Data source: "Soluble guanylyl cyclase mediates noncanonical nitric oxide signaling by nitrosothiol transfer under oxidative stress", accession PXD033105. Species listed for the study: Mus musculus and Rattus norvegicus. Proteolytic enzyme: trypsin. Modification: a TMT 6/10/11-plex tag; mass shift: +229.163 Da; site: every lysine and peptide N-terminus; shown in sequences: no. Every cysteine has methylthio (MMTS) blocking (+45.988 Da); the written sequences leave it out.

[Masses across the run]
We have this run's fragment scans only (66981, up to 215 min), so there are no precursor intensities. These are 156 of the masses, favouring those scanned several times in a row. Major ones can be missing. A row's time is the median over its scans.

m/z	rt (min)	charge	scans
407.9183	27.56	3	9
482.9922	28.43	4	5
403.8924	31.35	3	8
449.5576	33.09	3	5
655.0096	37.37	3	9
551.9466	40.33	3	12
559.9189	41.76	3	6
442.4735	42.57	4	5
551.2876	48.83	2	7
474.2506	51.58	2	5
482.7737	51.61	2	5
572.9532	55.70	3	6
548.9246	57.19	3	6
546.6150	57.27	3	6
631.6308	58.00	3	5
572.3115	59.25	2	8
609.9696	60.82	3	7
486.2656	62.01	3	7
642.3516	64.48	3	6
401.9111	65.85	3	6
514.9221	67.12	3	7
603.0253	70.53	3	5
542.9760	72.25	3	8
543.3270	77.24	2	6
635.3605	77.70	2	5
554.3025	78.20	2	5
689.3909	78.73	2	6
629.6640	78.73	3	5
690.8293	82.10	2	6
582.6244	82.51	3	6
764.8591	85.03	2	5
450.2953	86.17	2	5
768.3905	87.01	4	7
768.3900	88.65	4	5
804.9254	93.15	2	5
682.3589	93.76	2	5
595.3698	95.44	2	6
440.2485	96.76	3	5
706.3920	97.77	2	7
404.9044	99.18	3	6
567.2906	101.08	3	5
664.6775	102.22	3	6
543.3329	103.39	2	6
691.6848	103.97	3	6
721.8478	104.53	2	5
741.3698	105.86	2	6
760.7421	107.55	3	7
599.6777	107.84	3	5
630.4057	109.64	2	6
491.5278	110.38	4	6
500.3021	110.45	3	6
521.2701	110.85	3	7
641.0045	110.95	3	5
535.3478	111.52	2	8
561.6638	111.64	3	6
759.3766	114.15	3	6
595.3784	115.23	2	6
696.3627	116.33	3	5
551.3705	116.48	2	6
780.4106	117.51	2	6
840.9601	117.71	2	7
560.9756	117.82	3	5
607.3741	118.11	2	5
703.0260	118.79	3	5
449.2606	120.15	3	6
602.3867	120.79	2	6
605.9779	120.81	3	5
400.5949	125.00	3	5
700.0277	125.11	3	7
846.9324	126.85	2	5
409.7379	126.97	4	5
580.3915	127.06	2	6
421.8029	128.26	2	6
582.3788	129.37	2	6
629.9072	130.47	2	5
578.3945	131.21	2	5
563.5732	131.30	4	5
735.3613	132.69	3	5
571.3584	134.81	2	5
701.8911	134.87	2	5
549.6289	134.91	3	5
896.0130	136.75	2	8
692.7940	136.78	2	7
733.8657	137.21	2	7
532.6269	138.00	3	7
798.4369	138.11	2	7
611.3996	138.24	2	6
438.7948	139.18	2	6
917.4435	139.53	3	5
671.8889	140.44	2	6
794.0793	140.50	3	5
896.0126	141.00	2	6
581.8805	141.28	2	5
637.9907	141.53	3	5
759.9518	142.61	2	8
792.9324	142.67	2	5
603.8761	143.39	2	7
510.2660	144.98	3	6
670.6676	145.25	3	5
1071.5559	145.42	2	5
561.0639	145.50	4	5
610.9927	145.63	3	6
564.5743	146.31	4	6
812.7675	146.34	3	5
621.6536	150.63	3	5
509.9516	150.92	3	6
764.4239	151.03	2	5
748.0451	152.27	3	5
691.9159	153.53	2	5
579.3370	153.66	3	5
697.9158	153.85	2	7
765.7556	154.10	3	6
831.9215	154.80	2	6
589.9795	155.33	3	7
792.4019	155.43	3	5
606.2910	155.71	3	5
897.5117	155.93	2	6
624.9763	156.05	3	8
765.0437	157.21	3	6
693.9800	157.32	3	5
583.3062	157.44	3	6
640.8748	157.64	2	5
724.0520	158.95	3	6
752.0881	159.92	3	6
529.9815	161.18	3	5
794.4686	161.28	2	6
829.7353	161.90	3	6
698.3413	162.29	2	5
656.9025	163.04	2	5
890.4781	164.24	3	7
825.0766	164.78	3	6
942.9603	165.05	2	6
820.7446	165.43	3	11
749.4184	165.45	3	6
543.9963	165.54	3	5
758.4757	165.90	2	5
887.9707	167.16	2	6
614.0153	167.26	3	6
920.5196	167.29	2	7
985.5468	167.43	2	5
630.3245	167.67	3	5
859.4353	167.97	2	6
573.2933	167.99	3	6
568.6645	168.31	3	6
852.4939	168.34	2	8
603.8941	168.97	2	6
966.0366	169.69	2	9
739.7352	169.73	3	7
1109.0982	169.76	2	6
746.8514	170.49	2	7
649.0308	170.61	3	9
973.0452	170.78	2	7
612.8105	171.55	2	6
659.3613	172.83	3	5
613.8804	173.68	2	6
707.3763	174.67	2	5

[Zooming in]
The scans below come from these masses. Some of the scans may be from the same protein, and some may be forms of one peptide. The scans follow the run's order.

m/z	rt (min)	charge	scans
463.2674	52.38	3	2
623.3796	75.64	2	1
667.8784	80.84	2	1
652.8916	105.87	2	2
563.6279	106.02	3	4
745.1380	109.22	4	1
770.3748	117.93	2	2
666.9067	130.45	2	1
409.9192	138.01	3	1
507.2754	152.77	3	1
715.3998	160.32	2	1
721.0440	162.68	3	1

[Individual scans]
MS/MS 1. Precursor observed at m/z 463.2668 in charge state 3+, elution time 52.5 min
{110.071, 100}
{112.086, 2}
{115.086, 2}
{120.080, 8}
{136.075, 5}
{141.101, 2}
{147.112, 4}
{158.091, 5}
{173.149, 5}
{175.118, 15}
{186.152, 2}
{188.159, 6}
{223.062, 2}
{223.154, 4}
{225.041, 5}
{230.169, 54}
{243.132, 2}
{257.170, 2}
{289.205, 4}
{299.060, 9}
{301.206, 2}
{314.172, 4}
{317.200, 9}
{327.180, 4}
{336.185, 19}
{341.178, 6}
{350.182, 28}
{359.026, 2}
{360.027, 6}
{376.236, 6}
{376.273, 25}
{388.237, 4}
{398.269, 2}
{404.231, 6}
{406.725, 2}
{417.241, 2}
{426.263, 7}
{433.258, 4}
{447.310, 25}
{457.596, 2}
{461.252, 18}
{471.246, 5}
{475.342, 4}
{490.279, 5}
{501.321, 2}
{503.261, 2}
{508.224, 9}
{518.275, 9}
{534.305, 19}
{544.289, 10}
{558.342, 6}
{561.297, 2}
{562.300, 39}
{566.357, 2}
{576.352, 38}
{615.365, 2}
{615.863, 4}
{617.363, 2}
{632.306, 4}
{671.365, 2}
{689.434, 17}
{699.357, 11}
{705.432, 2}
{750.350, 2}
Leading candidate: SSGTHLEAK 0.99
From: Voltage-gated monoatomic cation channel TMEM109 (Tmem109, Q6AYQ4, Rattus norvegicus)
Assignments:
m/z 110.071: immonium H
m/z 230.169: tag ion
m/z 562.300: b4
m/z 576.352: y3
m/z 350.182: b5(2+)
m/z 447.310: y2
m/z 376.273: y1
m/z 534.305: a4
m/z 461.252: b3
m/z 689.434: y4
m/z 699.357: b5
m/z 544.289: b4-H2O
m/z 317.200: b1
m/z 404.231: b2
m/z 341.178: b5-H2O(2+)
m/z 558.342: y3-H2O
m/z 376.236: a2
m/z 471.246: b7(2+)
m/z 289.205: a1
m/z 433.258: a3
m/z 671.365: a5
m/z 406.725: b6(2+)
m/z 243.132: int(LE)
m/z 457.596: prec-NH3(3+)

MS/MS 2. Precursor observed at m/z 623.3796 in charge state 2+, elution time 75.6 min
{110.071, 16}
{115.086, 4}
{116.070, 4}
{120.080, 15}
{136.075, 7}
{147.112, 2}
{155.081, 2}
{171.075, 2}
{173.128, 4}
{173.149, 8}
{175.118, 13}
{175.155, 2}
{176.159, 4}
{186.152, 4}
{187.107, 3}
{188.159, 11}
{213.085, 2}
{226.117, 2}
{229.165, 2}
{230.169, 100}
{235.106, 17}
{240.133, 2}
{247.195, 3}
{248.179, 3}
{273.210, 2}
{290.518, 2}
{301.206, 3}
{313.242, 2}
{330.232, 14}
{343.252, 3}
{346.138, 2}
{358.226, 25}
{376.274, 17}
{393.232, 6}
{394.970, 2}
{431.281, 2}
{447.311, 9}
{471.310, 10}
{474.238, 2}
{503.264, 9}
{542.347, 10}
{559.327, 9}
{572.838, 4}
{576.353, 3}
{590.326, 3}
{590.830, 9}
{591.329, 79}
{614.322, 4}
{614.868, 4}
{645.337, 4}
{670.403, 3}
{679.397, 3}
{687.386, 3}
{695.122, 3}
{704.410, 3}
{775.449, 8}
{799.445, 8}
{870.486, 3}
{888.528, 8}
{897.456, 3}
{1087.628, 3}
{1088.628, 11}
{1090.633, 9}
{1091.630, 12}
Leading candidate: QLAQEAK 0.99
From: Formin-like protein 3 (Fmnl3, Q6ZPF4, Mus musculus)
Assignments:
m/z 230.169: tag ion
m/z 358.226: b1
m/z 376.274: y1
m/z 330.232: a1
m/z 471.310: b2
m/z 542.347: b3
m/z 447.311: y2
m/z 559.327: y3-NH3
m/z 775.449: y5
m/z 888.528: y6
m/z 799.445: b5
m/z 614.868: prec-NH3(2+)
m/z 704.410: y4
m/z 576.353: y3
m/z 870.486: b6
m/z 687.386: y4-NH3
m/z 670.403: b4

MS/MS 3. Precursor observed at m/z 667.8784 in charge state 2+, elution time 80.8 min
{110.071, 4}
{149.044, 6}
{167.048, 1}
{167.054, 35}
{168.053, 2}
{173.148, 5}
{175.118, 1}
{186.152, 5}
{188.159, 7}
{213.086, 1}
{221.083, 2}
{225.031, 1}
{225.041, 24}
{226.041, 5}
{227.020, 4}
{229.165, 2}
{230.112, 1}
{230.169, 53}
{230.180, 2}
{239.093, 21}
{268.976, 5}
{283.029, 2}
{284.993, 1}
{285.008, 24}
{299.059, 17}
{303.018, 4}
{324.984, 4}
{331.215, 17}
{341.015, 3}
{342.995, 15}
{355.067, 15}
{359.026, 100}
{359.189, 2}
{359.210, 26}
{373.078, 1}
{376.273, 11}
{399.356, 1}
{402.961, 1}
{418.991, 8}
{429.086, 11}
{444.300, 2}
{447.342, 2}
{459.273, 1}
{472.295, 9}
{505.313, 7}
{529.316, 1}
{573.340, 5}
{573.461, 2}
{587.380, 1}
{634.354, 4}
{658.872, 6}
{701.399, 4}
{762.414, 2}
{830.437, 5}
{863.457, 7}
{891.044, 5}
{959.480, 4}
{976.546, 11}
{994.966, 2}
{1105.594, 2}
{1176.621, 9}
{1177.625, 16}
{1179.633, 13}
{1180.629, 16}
Leading candidate: ELTQEEK 0.99
From: Translation initiation factor eIF2B subunit delta (Eif2b4, Q63186, Rattus norvegicus) (or a close relative)
Assignments:
m/z 230.169: tag ion
m/z 359.210: b1
m/z 331.215: a1
m/z 376.273: y1
m/z 976.546: y6
m/z 472.295: b2
m/z 863.457: y5
m/z 505.313: y2
m/z 658.872: prec-H2O(2+)
m/z 830.437: b5
m/z 573.340: b3
m/z 634.354: y3
m/z 959.480: b6
m/z 701.399: b4
m/z 444.300: a2
m/z 762.414: y4

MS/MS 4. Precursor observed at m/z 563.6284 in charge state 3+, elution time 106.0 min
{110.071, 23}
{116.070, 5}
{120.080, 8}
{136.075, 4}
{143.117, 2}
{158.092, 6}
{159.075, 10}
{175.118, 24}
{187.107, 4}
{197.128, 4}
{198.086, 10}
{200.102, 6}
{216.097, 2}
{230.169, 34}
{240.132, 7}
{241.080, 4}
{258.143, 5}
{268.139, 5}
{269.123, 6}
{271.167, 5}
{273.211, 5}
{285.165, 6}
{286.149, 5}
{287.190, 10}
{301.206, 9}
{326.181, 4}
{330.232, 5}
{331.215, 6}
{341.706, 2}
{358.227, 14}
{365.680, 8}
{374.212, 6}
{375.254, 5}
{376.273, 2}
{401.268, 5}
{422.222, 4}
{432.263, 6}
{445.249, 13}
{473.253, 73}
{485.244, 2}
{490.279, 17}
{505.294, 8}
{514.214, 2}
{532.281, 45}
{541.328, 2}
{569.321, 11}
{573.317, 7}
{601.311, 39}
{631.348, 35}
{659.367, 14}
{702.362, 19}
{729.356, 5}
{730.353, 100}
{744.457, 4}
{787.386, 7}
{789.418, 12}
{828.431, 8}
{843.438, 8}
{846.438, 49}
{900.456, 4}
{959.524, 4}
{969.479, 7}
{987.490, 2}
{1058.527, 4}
Leading candidate: GADQEIGSAVSAAQR 0.99
From: Translation initiation factor eIF2B subunit delta (Eif2b4, Q63186, Rattus norvegicus)
Assignments:
m/z 730.353: b5
m/z 473.253: b3
m/z 846.438: y9
m/z 532.281: y5
m/z 601.311: b4
m/z 631.348: y6
m/z 230.169: tag ion
m/z 175.118: y1
m/z 702.362: a5
m/z 358.227: b2
m/z 445.249: y4
m/z 789.418: y8
m/z 287.190: b1
m/z 198.086: int(GSA-H2O)
m/z 159.075: int(SA)
m/z 828.431: y9-H2O
m/z 843.438: b6
m/z 573.317: a4
m/z 240.132: int(IGS-H2O)
m/z 969.479: b8-H2O
m/z 200.102: int(AQ)
m/z 158.092: y1-NH3
m/z 374.212: y3
m/z 285.165: y2-H2O
m/z 330.232: a2
m/z 258.143: int(IGS)
m/z 286.149: y2-NH3
m/z 900.456: b7
m/z 1058.527: b9
m/z 959.524: y10
m/z 187.107: int(VS)
m/z 216.097: int(GSA)
m/z 987.490: b8

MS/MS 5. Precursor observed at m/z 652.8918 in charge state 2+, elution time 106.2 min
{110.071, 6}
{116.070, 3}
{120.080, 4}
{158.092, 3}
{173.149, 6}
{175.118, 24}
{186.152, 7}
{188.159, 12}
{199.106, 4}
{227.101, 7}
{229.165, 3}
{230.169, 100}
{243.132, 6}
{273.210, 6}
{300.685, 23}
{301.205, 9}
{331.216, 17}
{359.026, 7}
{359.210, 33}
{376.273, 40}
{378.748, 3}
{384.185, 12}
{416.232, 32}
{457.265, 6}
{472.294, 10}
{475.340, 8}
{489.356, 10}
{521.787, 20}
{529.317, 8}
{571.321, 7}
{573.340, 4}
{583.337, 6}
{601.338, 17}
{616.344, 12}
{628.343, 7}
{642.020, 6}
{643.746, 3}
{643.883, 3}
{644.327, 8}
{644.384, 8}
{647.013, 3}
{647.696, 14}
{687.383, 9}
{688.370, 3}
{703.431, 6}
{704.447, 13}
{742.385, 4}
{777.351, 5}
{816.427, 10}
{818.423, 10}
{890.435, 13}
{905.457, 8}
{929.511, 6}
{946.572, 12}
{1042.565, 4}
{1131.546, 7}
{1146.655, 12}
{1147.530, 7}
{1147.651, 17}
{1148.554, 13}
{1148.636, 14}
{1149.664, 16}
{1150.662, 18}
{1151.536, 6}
Leading candidate: ELESQLK 0.30 / ELESQIK 0.30 / ELEQSIK 0.10 / anything else 0.30
From: Transmembrane protein 120A (Tmem120a, Q5HZE2, Rattus norvegicus) (or a close relative), if the peptide is right
Assignments, assuming the first:
m/z 230.169: tag ion
m/z 376.273: y1
m/z 359.210: b1
m/z 331.216: a1
m/z 601.338: b3
m/z 704.447: y4
m/z 946.572: y6
m/z 816.427: b5
m/z 472.294: b2
m/z 489.356: y2
m/z 644.384: prec-NH3(2+)
m/z 929.511: b6
m/z 573.340: a3
m/z 643.883: prec-H2O(2+)
m/z 688.370: b4

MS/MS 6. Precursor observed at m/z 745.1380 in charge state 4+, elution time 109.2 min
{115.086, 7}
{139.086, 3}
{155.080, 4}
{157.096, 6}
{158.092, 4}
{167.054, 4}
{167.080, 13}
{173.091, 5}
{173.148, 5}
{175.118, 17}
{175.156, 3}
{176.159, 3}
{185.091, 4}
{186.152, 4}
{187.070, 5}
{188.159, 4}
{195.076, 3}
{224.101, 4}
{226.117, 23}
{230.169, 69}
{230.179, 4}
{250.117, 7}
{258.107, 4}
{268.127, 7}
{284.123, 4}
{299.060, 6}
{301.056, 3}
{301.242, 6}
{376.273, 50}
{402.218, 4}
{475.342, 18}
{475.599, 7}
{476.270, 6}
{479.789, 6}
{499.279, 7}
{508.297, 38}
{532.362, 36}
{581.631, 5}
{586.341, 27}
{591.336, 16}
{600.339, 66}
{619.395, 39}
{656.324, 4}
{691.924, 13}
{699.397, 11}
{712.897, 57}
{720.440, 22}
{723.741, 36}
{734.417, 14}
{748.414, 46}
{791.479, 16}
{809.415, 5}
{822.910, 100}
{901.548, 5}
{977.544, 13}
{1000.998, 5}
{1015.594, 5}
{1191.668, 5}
Leading candidate: KGEQGGPSPQACPSTAGEATSGVK 0.99
From: Translation initiation factor eIF2B subunit delta (Eif2b4, Q63186, Rattus norvegicus)
Assignments:
m/z 822.910: b12(2+)
m/z 230.169: tag ion
m/z 600.339: b8(2+)
m/z 712.897: b10(2+)
m/z 376.273: y1
m/z 748.414: b11(2+)
m/z 619.395: y4
m/z 508.297: b6(2+)
m/z 532.362: y3
m/z 226.117: int(PQ)
m/z 720.440: y5
m/z 475.342: y2
m/z 791.479: y6
m/z 591.336: b8-H2O(2+)
m/z 167.080: int(PS-H2O)
m/z 977.544: y8
m/z 479.789: b5(2+)
m/z 157.096: int(GV)
m/z 1000.998: b16(2+)
m/z 173.091: int(TA)
m/z 1015.594: b6
m/z 901.548: b4
m/z 187.070: int(GE)
m/z 185.091: int(PS)
m/z 258.107: int(EQ)
m/z 155.080: int(GP)

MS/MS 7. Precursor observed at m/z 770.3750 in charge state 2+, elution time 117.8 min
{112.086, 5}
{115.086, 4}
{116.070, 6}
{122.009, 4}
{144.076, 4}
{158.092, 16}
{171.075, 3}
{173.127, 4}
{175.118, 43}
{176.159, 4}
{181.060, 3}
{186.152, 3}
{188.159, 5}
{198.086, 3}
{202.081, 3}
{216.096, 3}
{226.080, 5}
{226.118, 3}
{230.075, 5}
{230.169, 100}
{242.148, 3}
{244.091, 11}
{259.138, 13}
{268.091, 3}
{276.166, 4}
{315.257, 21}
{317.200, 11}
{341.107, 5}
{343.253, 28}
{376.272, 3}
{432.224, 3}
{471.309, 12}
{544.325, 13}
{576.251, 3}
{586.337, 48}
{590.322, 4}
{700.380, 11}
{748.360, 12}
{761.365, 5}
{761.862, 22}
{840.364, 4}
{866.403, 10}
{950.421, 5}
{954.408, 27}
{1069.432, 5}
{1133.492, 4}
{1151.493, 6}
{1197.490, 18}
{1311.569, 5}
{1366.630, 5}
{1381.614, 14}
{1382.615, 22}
Leading candidate: LQDNCTNSITR 0.99
From: Transmembrane protein 120A (Tmem120a, Q5HZE2, Rattus norvegicus)
Assignments:
m/z 230.169: tag ion
m/z 586.337: b3
m/z 175.118: y1
m/z 343.253: b1
m/z 954.408: y8
m/z 761.862: prec-NH3(2+)
m/z 315.257: a1
m/z 1197.490: y10
m/z 158.092: y1-NH3
m/z 259.138: y2-NH3
m/z 471.309: b2
m/z 244.091: int(QD)
m/z 700.380: b4
m/z 1151.493: b8
m/z 950.421: b6
m/z 761.365: prec-H2O(2+)
m/z 230.075: int(DN)
m/z 112.086: immonium R-NH3
m/z 1069.432: y9
m/z 590.322: y5
m/z 1133.492: b8-H2O
m/z 840.364: y7
m/z 276.166: y2
m/z 202.081: int(NS)
m/z 216.096: int(TN)
m/z 198.086: int(TN-H2O)

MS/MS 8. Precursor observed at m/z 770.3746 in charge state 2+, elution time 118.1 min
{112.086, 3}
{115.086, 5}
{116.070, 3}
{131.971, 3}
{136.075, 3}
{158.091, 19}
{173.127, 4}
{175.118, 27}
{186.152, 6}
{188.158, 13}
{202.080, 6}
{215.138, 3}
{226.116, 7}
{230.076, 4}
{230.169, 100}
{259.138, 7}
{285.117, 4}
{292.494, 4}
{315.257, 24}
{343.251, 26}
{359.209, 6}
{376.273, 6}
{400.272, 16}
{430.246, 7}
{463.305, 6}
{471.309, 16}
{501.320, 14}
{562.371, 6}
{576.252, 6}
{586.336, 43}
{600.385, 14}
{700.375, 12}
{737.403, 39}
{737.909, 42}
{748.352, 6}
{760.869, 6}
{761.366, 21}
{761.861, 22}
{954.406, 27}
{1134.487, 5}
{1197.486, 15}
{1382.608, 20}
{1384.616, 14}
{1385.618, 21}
Same precursor as scan 7 and at about the same time. Shared peaks include scan 7's b1, b2, b3, b4, y1, y8 and y10.
Leading candidate: LQDNCTNSITR 0.99
From: Transmembrane protein 120A (Tmem120a, Q5HZE2, Rattus norvegicus)
Assignments:
m/z 230.169: tag ion
m/z 586.336: b3
m/z 175.118: y1
m/z 954.406: y8
m/z 343.251: b1
m/z 315.257: a1
m/z 761.861: prec-NH3(2+)
m/z 761.366: prec-H2O(2+)
m/z 158.091: y1-NH3
m/z 471.309: b2
m/z 1197.486: y10
m/z 700.375: b4
m/z 259.138: y2-NH3
m/z 202.080: int(NS)
m/z 230.076: int(DN)
m/z 215.138: int(IT)
m/z 112.086: immonium R-NH3

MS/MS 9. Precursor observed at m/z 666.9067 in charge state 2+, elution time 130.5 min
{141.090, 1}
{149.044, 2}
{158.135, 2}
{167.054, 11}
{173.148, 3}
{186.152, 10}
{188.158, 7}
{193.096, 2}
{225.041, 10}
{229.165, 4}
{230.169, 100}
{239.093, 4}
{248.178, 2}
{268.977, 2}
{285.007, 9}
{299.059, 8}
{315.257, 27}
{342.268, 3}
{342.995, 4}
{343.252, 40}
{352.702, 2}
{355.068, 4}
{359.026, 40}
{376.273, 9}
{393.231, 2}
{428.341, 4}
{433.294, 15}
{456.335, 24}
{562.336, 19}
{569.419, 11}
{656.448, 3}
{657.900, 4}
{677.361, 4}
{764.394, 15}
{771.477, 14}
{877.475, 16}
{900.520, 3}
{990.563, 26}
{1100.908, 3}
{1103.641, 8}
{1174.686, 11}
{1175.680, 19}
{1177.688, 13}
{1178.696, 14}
Leading candidate: IILSDEGK 0.99
From: Transcriptional enhancer factor TEF-5 (Tead3, P70210, Mus musculus) (or a close relative)
Assignments:
m/z 230.169: tag ion
m/z 343.252: b1
m/z 315.257: a1
m/z 990.563: y7
m/z 456.335: b2
m/z 562.336: y3
m/z 877.475: y6
m/z 764.394: y5
m/z 433.294: y2
m/z 771.477: b5
m/z 569.419: b3
m/z 376.273: y1
m/z 677.361: y4
m/z 657.900: prec-H2O(2+)
m/z 428.341: a2
m/z 656.448: b4
m/z 900.520: b6

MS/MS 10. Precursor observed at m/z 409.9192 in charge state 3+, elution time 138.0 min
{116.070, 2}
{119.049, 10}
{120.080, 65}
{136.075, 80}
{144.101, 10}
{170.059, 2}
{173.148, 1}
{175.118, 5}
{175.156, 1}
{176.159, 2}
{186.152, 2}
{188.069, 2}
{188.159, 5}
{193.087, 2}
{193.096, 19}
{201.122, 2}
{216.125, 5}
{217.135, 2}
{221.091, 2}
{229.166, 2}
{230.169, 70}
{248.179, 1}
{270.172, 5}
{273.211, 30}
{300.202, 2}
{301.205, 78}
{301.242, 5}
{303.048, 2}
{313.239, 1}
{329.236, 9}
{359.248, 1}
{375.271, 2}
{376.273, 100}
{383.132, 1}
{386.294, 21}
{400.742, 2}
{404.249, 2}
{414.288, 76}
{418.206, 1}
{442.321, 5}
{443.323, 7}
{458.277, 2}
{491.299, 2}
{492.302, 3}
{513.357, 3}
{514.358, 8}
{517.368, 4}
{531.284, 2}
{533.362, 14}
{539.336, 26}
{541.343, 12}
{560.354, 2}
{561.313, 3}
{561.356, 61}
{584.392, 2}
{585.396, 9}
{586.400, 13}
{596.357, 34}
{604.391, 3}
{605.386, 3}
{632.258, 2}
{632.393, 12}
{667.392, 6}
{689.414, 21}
Leading candidate: AIFAGYK 0.99
From: Large ribosomal subunit protein eL33 (Rpl35a, P04646, Rattus norvegicus)
Assignments:
m/z 376.273: y1
m/z 136.075: immonium Y
m/z 301.205: b1
m/z 414.288: b2
m/z 230.169: tag ion
m/z 120.080: immonium F
m/z 561.356: b3
m/z 596.357: y3
m/z 273.211: a1
m/z 539.336: y2
m/z 386.294: a2
m/z 689.414: b5
m/z 193.096: int(GY-CO)
m/z 533.362: a3
m/z 632.393: b4
m/z 667.392: y4
m/z 270.172: y2(2+)
m/z 221.091: int(GY)
m/z 359.248: y1-NH3

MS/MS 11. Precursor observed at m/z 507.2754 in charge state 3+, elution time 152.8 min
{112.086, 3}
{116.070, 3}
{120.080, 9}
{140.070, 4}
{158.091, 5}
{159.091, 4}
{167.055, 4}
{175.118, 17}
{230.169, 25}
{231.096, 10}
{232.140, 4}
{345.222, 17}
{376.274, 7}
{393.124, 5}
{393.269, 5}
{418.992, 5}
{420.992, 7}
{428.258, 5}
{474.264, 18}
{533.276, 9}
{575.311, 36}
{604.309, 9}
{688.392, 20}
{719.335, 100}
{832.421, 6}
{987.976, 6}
Leading candidate: ESSADILTEIGR 0.99
From: Voltage-gated monoatomic cation channel TMEM109 (Tmem109, Q6AYQ4, Rattus norvegicus)
Assignments:
m/z 719.335: b5
m/z 575.311: y5
m/z 230.169: tag ion
m/z 688.392: y6
m/z 474.264: y4
m/z 175.118: y1
m/z 345.222: y3
m/z 231.096: int(TE)
m/z 604.309: b4
m/z 533.276: b3
m/z 832.421: b6
m/z 158.091: y1-NH3
m/z 232.140: y2
m/z 112.086: immonium R-NH3

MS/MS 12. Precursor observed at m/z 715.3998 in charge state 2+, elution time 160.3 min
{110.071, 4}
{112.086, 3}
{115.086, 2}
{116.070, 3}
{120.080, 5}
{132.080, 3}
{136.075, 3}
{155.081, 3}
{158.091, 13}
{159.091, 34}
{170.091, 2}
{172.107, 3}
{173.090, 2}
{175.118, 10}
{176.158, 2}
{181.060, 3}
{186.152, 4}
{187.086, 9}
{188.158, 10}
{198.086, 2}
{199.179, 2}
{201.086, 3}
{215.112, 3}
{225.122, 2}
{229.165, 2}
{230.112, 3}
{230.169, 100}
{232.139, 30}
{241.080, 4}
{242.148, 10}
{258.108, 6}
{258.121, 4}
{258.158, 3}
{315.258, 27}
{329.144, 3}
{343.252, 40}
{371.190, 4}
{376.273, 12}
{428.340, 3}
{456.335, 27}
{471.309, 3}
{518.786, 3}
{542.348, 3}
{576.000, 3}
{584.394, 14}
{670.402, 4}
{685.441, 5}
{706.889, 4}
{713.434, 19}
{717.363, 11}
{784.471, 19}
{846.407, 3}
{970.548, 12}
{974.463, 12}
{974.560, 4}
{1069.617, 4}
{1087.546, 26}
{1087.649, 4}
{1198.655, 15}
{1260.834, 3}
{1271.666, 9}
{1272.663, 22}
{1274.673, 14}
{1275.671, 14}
Leading candidate: ILQEAWVEGR 0.99
From: Translation initiation factor eIF2B subunit delta (Eif2b4, Q63186, Rattus norvegicus)
Assignments:
m/z 230.169: tag ion
m/z 343.252: b1
m/z 159.091: immonium W
m/z 232.139: y2
m/z 456.335: b2
m/z 315.258: a1
m/z 1087.546: y9
m/z 713.434: b4
m/z 784.471: b5
m/z 1198.655: b8
m/z 584.394: b3
m/z 158.091: y1-NH3
m/z 974.463: y8
m/z 970.548: b6
m/z 717.363: y6
m/z 175.118: y1
m/z 242.148: int(LQ)
m/z 258.108: int(QE)
m/z 685.441: a4
m/z 1069.617: b7
m/z 706.889: prec-NH3(2+)
m/z 371.190: int(LQE)
m/z 258.121: int(AW)
m/z 215.112: y2-NH3
m/z 428.340: a2
m/z 846.407: y7
m/z 329.144: int(QEA)
m/z 112.086: immonium R-NH3
m/z 201.086: int(EA)
m/z 230.112: int(QE-CO)
m/z 173.090: int(EA-CO)

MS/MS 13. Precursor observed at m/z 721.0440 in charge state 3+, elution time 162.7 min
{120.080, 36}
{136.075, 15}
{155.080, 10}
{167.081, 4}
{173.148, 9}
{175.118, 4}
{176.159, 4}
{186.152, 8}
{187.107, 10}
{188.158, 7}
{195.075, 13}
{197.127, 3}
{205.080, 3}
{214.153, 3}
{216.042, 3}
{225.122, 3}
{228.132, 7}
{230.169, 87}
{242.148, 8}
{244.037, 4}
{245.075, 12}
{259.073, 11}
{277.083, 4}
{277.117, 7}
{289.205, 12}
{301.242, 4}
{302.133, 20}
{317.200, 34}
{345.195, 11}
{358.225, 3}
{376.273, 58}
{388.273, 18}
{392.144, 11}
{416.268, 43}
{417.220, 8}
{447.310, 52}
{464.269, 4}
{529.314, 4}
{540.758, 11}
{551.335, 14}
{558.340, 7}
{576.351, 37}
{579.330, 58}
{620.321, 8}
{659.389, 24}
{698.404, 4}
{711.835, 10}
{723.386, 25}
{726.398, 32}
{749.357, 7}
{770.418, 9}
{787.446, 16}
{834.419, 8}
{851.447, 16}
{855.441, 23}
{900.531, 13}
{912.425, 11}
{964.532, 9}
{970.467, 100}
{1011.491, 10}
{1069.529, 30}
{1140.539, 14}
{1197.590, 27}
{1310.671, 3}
Leading candidate: SVYFEDVQLQM(ox)EAK 0.99
From: Eukaryotic elongation factor 2 kinase (Eef2k, P70531, Rattus norvegicus)
Assignments:
m/z 970.467: b6
m/z 230.169: tag ion
m/z 376.273: y1
m/z 579.330: b3
m/z 447.310: y2
m/z 416.268: b2
m/z 576.351: y3
m/z 120.080: immonium F
m/z 317.200: b1
m/z 726.398: b4
m/z 1069.529: b7
m/z 1197.590: b8
m/z 723.386: y4
m/z 659.389: y4-CH4SO
m/z 855.441: b5
m/z 388.273: a2
m/z 851.447: y5
m/z 787.446: y5-CH4SO
m/z 136.075: immonium Y
m/z 551.335: a3
m/z 900.531: y6-CH4SO
m/z 245.075: int(ED)
m/z 289.205: a1
m/z 259.073: int(M(ox)E-H2O)
m/z 392.144: int(FED)
m/z 964.532: y6
m/z 417.220: y5-H2O(2+)
m/z 242.148: int(QL)
m/z 834.419: y5-NH3
m/z 277.117: int(FE)
m/z 558.340: y3-H2O
m/z 228.132: int(VQ)
m/z 277.083: int(M(ox)E)
m/z 698.404: a4
m/z 214.153: int(QL-CO)
m/z 1310.671: b9

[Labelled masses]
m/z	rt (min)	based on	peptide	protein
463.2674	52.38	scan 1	SSGTHLEAK	Tmem109
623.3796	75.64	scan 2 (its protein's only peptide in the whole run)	QLAQEAK	Fmnl3 (rests on one peptide)
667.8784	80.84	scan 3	ELTQEEK	Eif2b4 (or a close relative)
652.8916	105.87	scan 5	ELESQLK (only a guess)	Tmem120a (or a close relative), if the peptide is right
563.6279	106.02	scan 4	GADQEIGSAVSAAQR	Eif2b4
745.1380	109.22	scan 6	KGEQGGPSPQACPSTAGEATSGVK	Eif2b4
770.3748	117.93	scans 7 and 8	LQDNCTNSITR	Tmem120a
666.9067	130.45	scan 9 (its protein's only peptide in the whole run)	IILSDEGK	Tead3 (or a close relative) (rests on one peptide)
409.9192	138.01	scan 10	AIFAGYK	Rpl35a
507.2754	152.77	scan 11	ESSADILTEIGR	Tmem109
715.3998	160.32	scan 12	ILQEAWVEGR	Eif2b4
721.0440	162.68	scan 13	SVYFEDVQLQM(ox)EAK	Eef2k

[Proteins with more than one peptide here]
- Scans 1 and 11: 2 peptides of Voltage-gated monoatomic cation channel TMEM109 (Tmem109, Q6AYQ4, Rattus norvegicus). These scans cover residues 48-59 and 207-215 of its 243 residues.
- Scans 3, 4, 6 and 12: 4 peptides of Translation initiation factor eIF2B subunit delta (Eif2b4, Q63186, Rattus norvegicus). These scans cover residues 30-36, 55-69, 119-142 and 346-355 of its 524 residues. 1 of the peptides could also come from a close relative.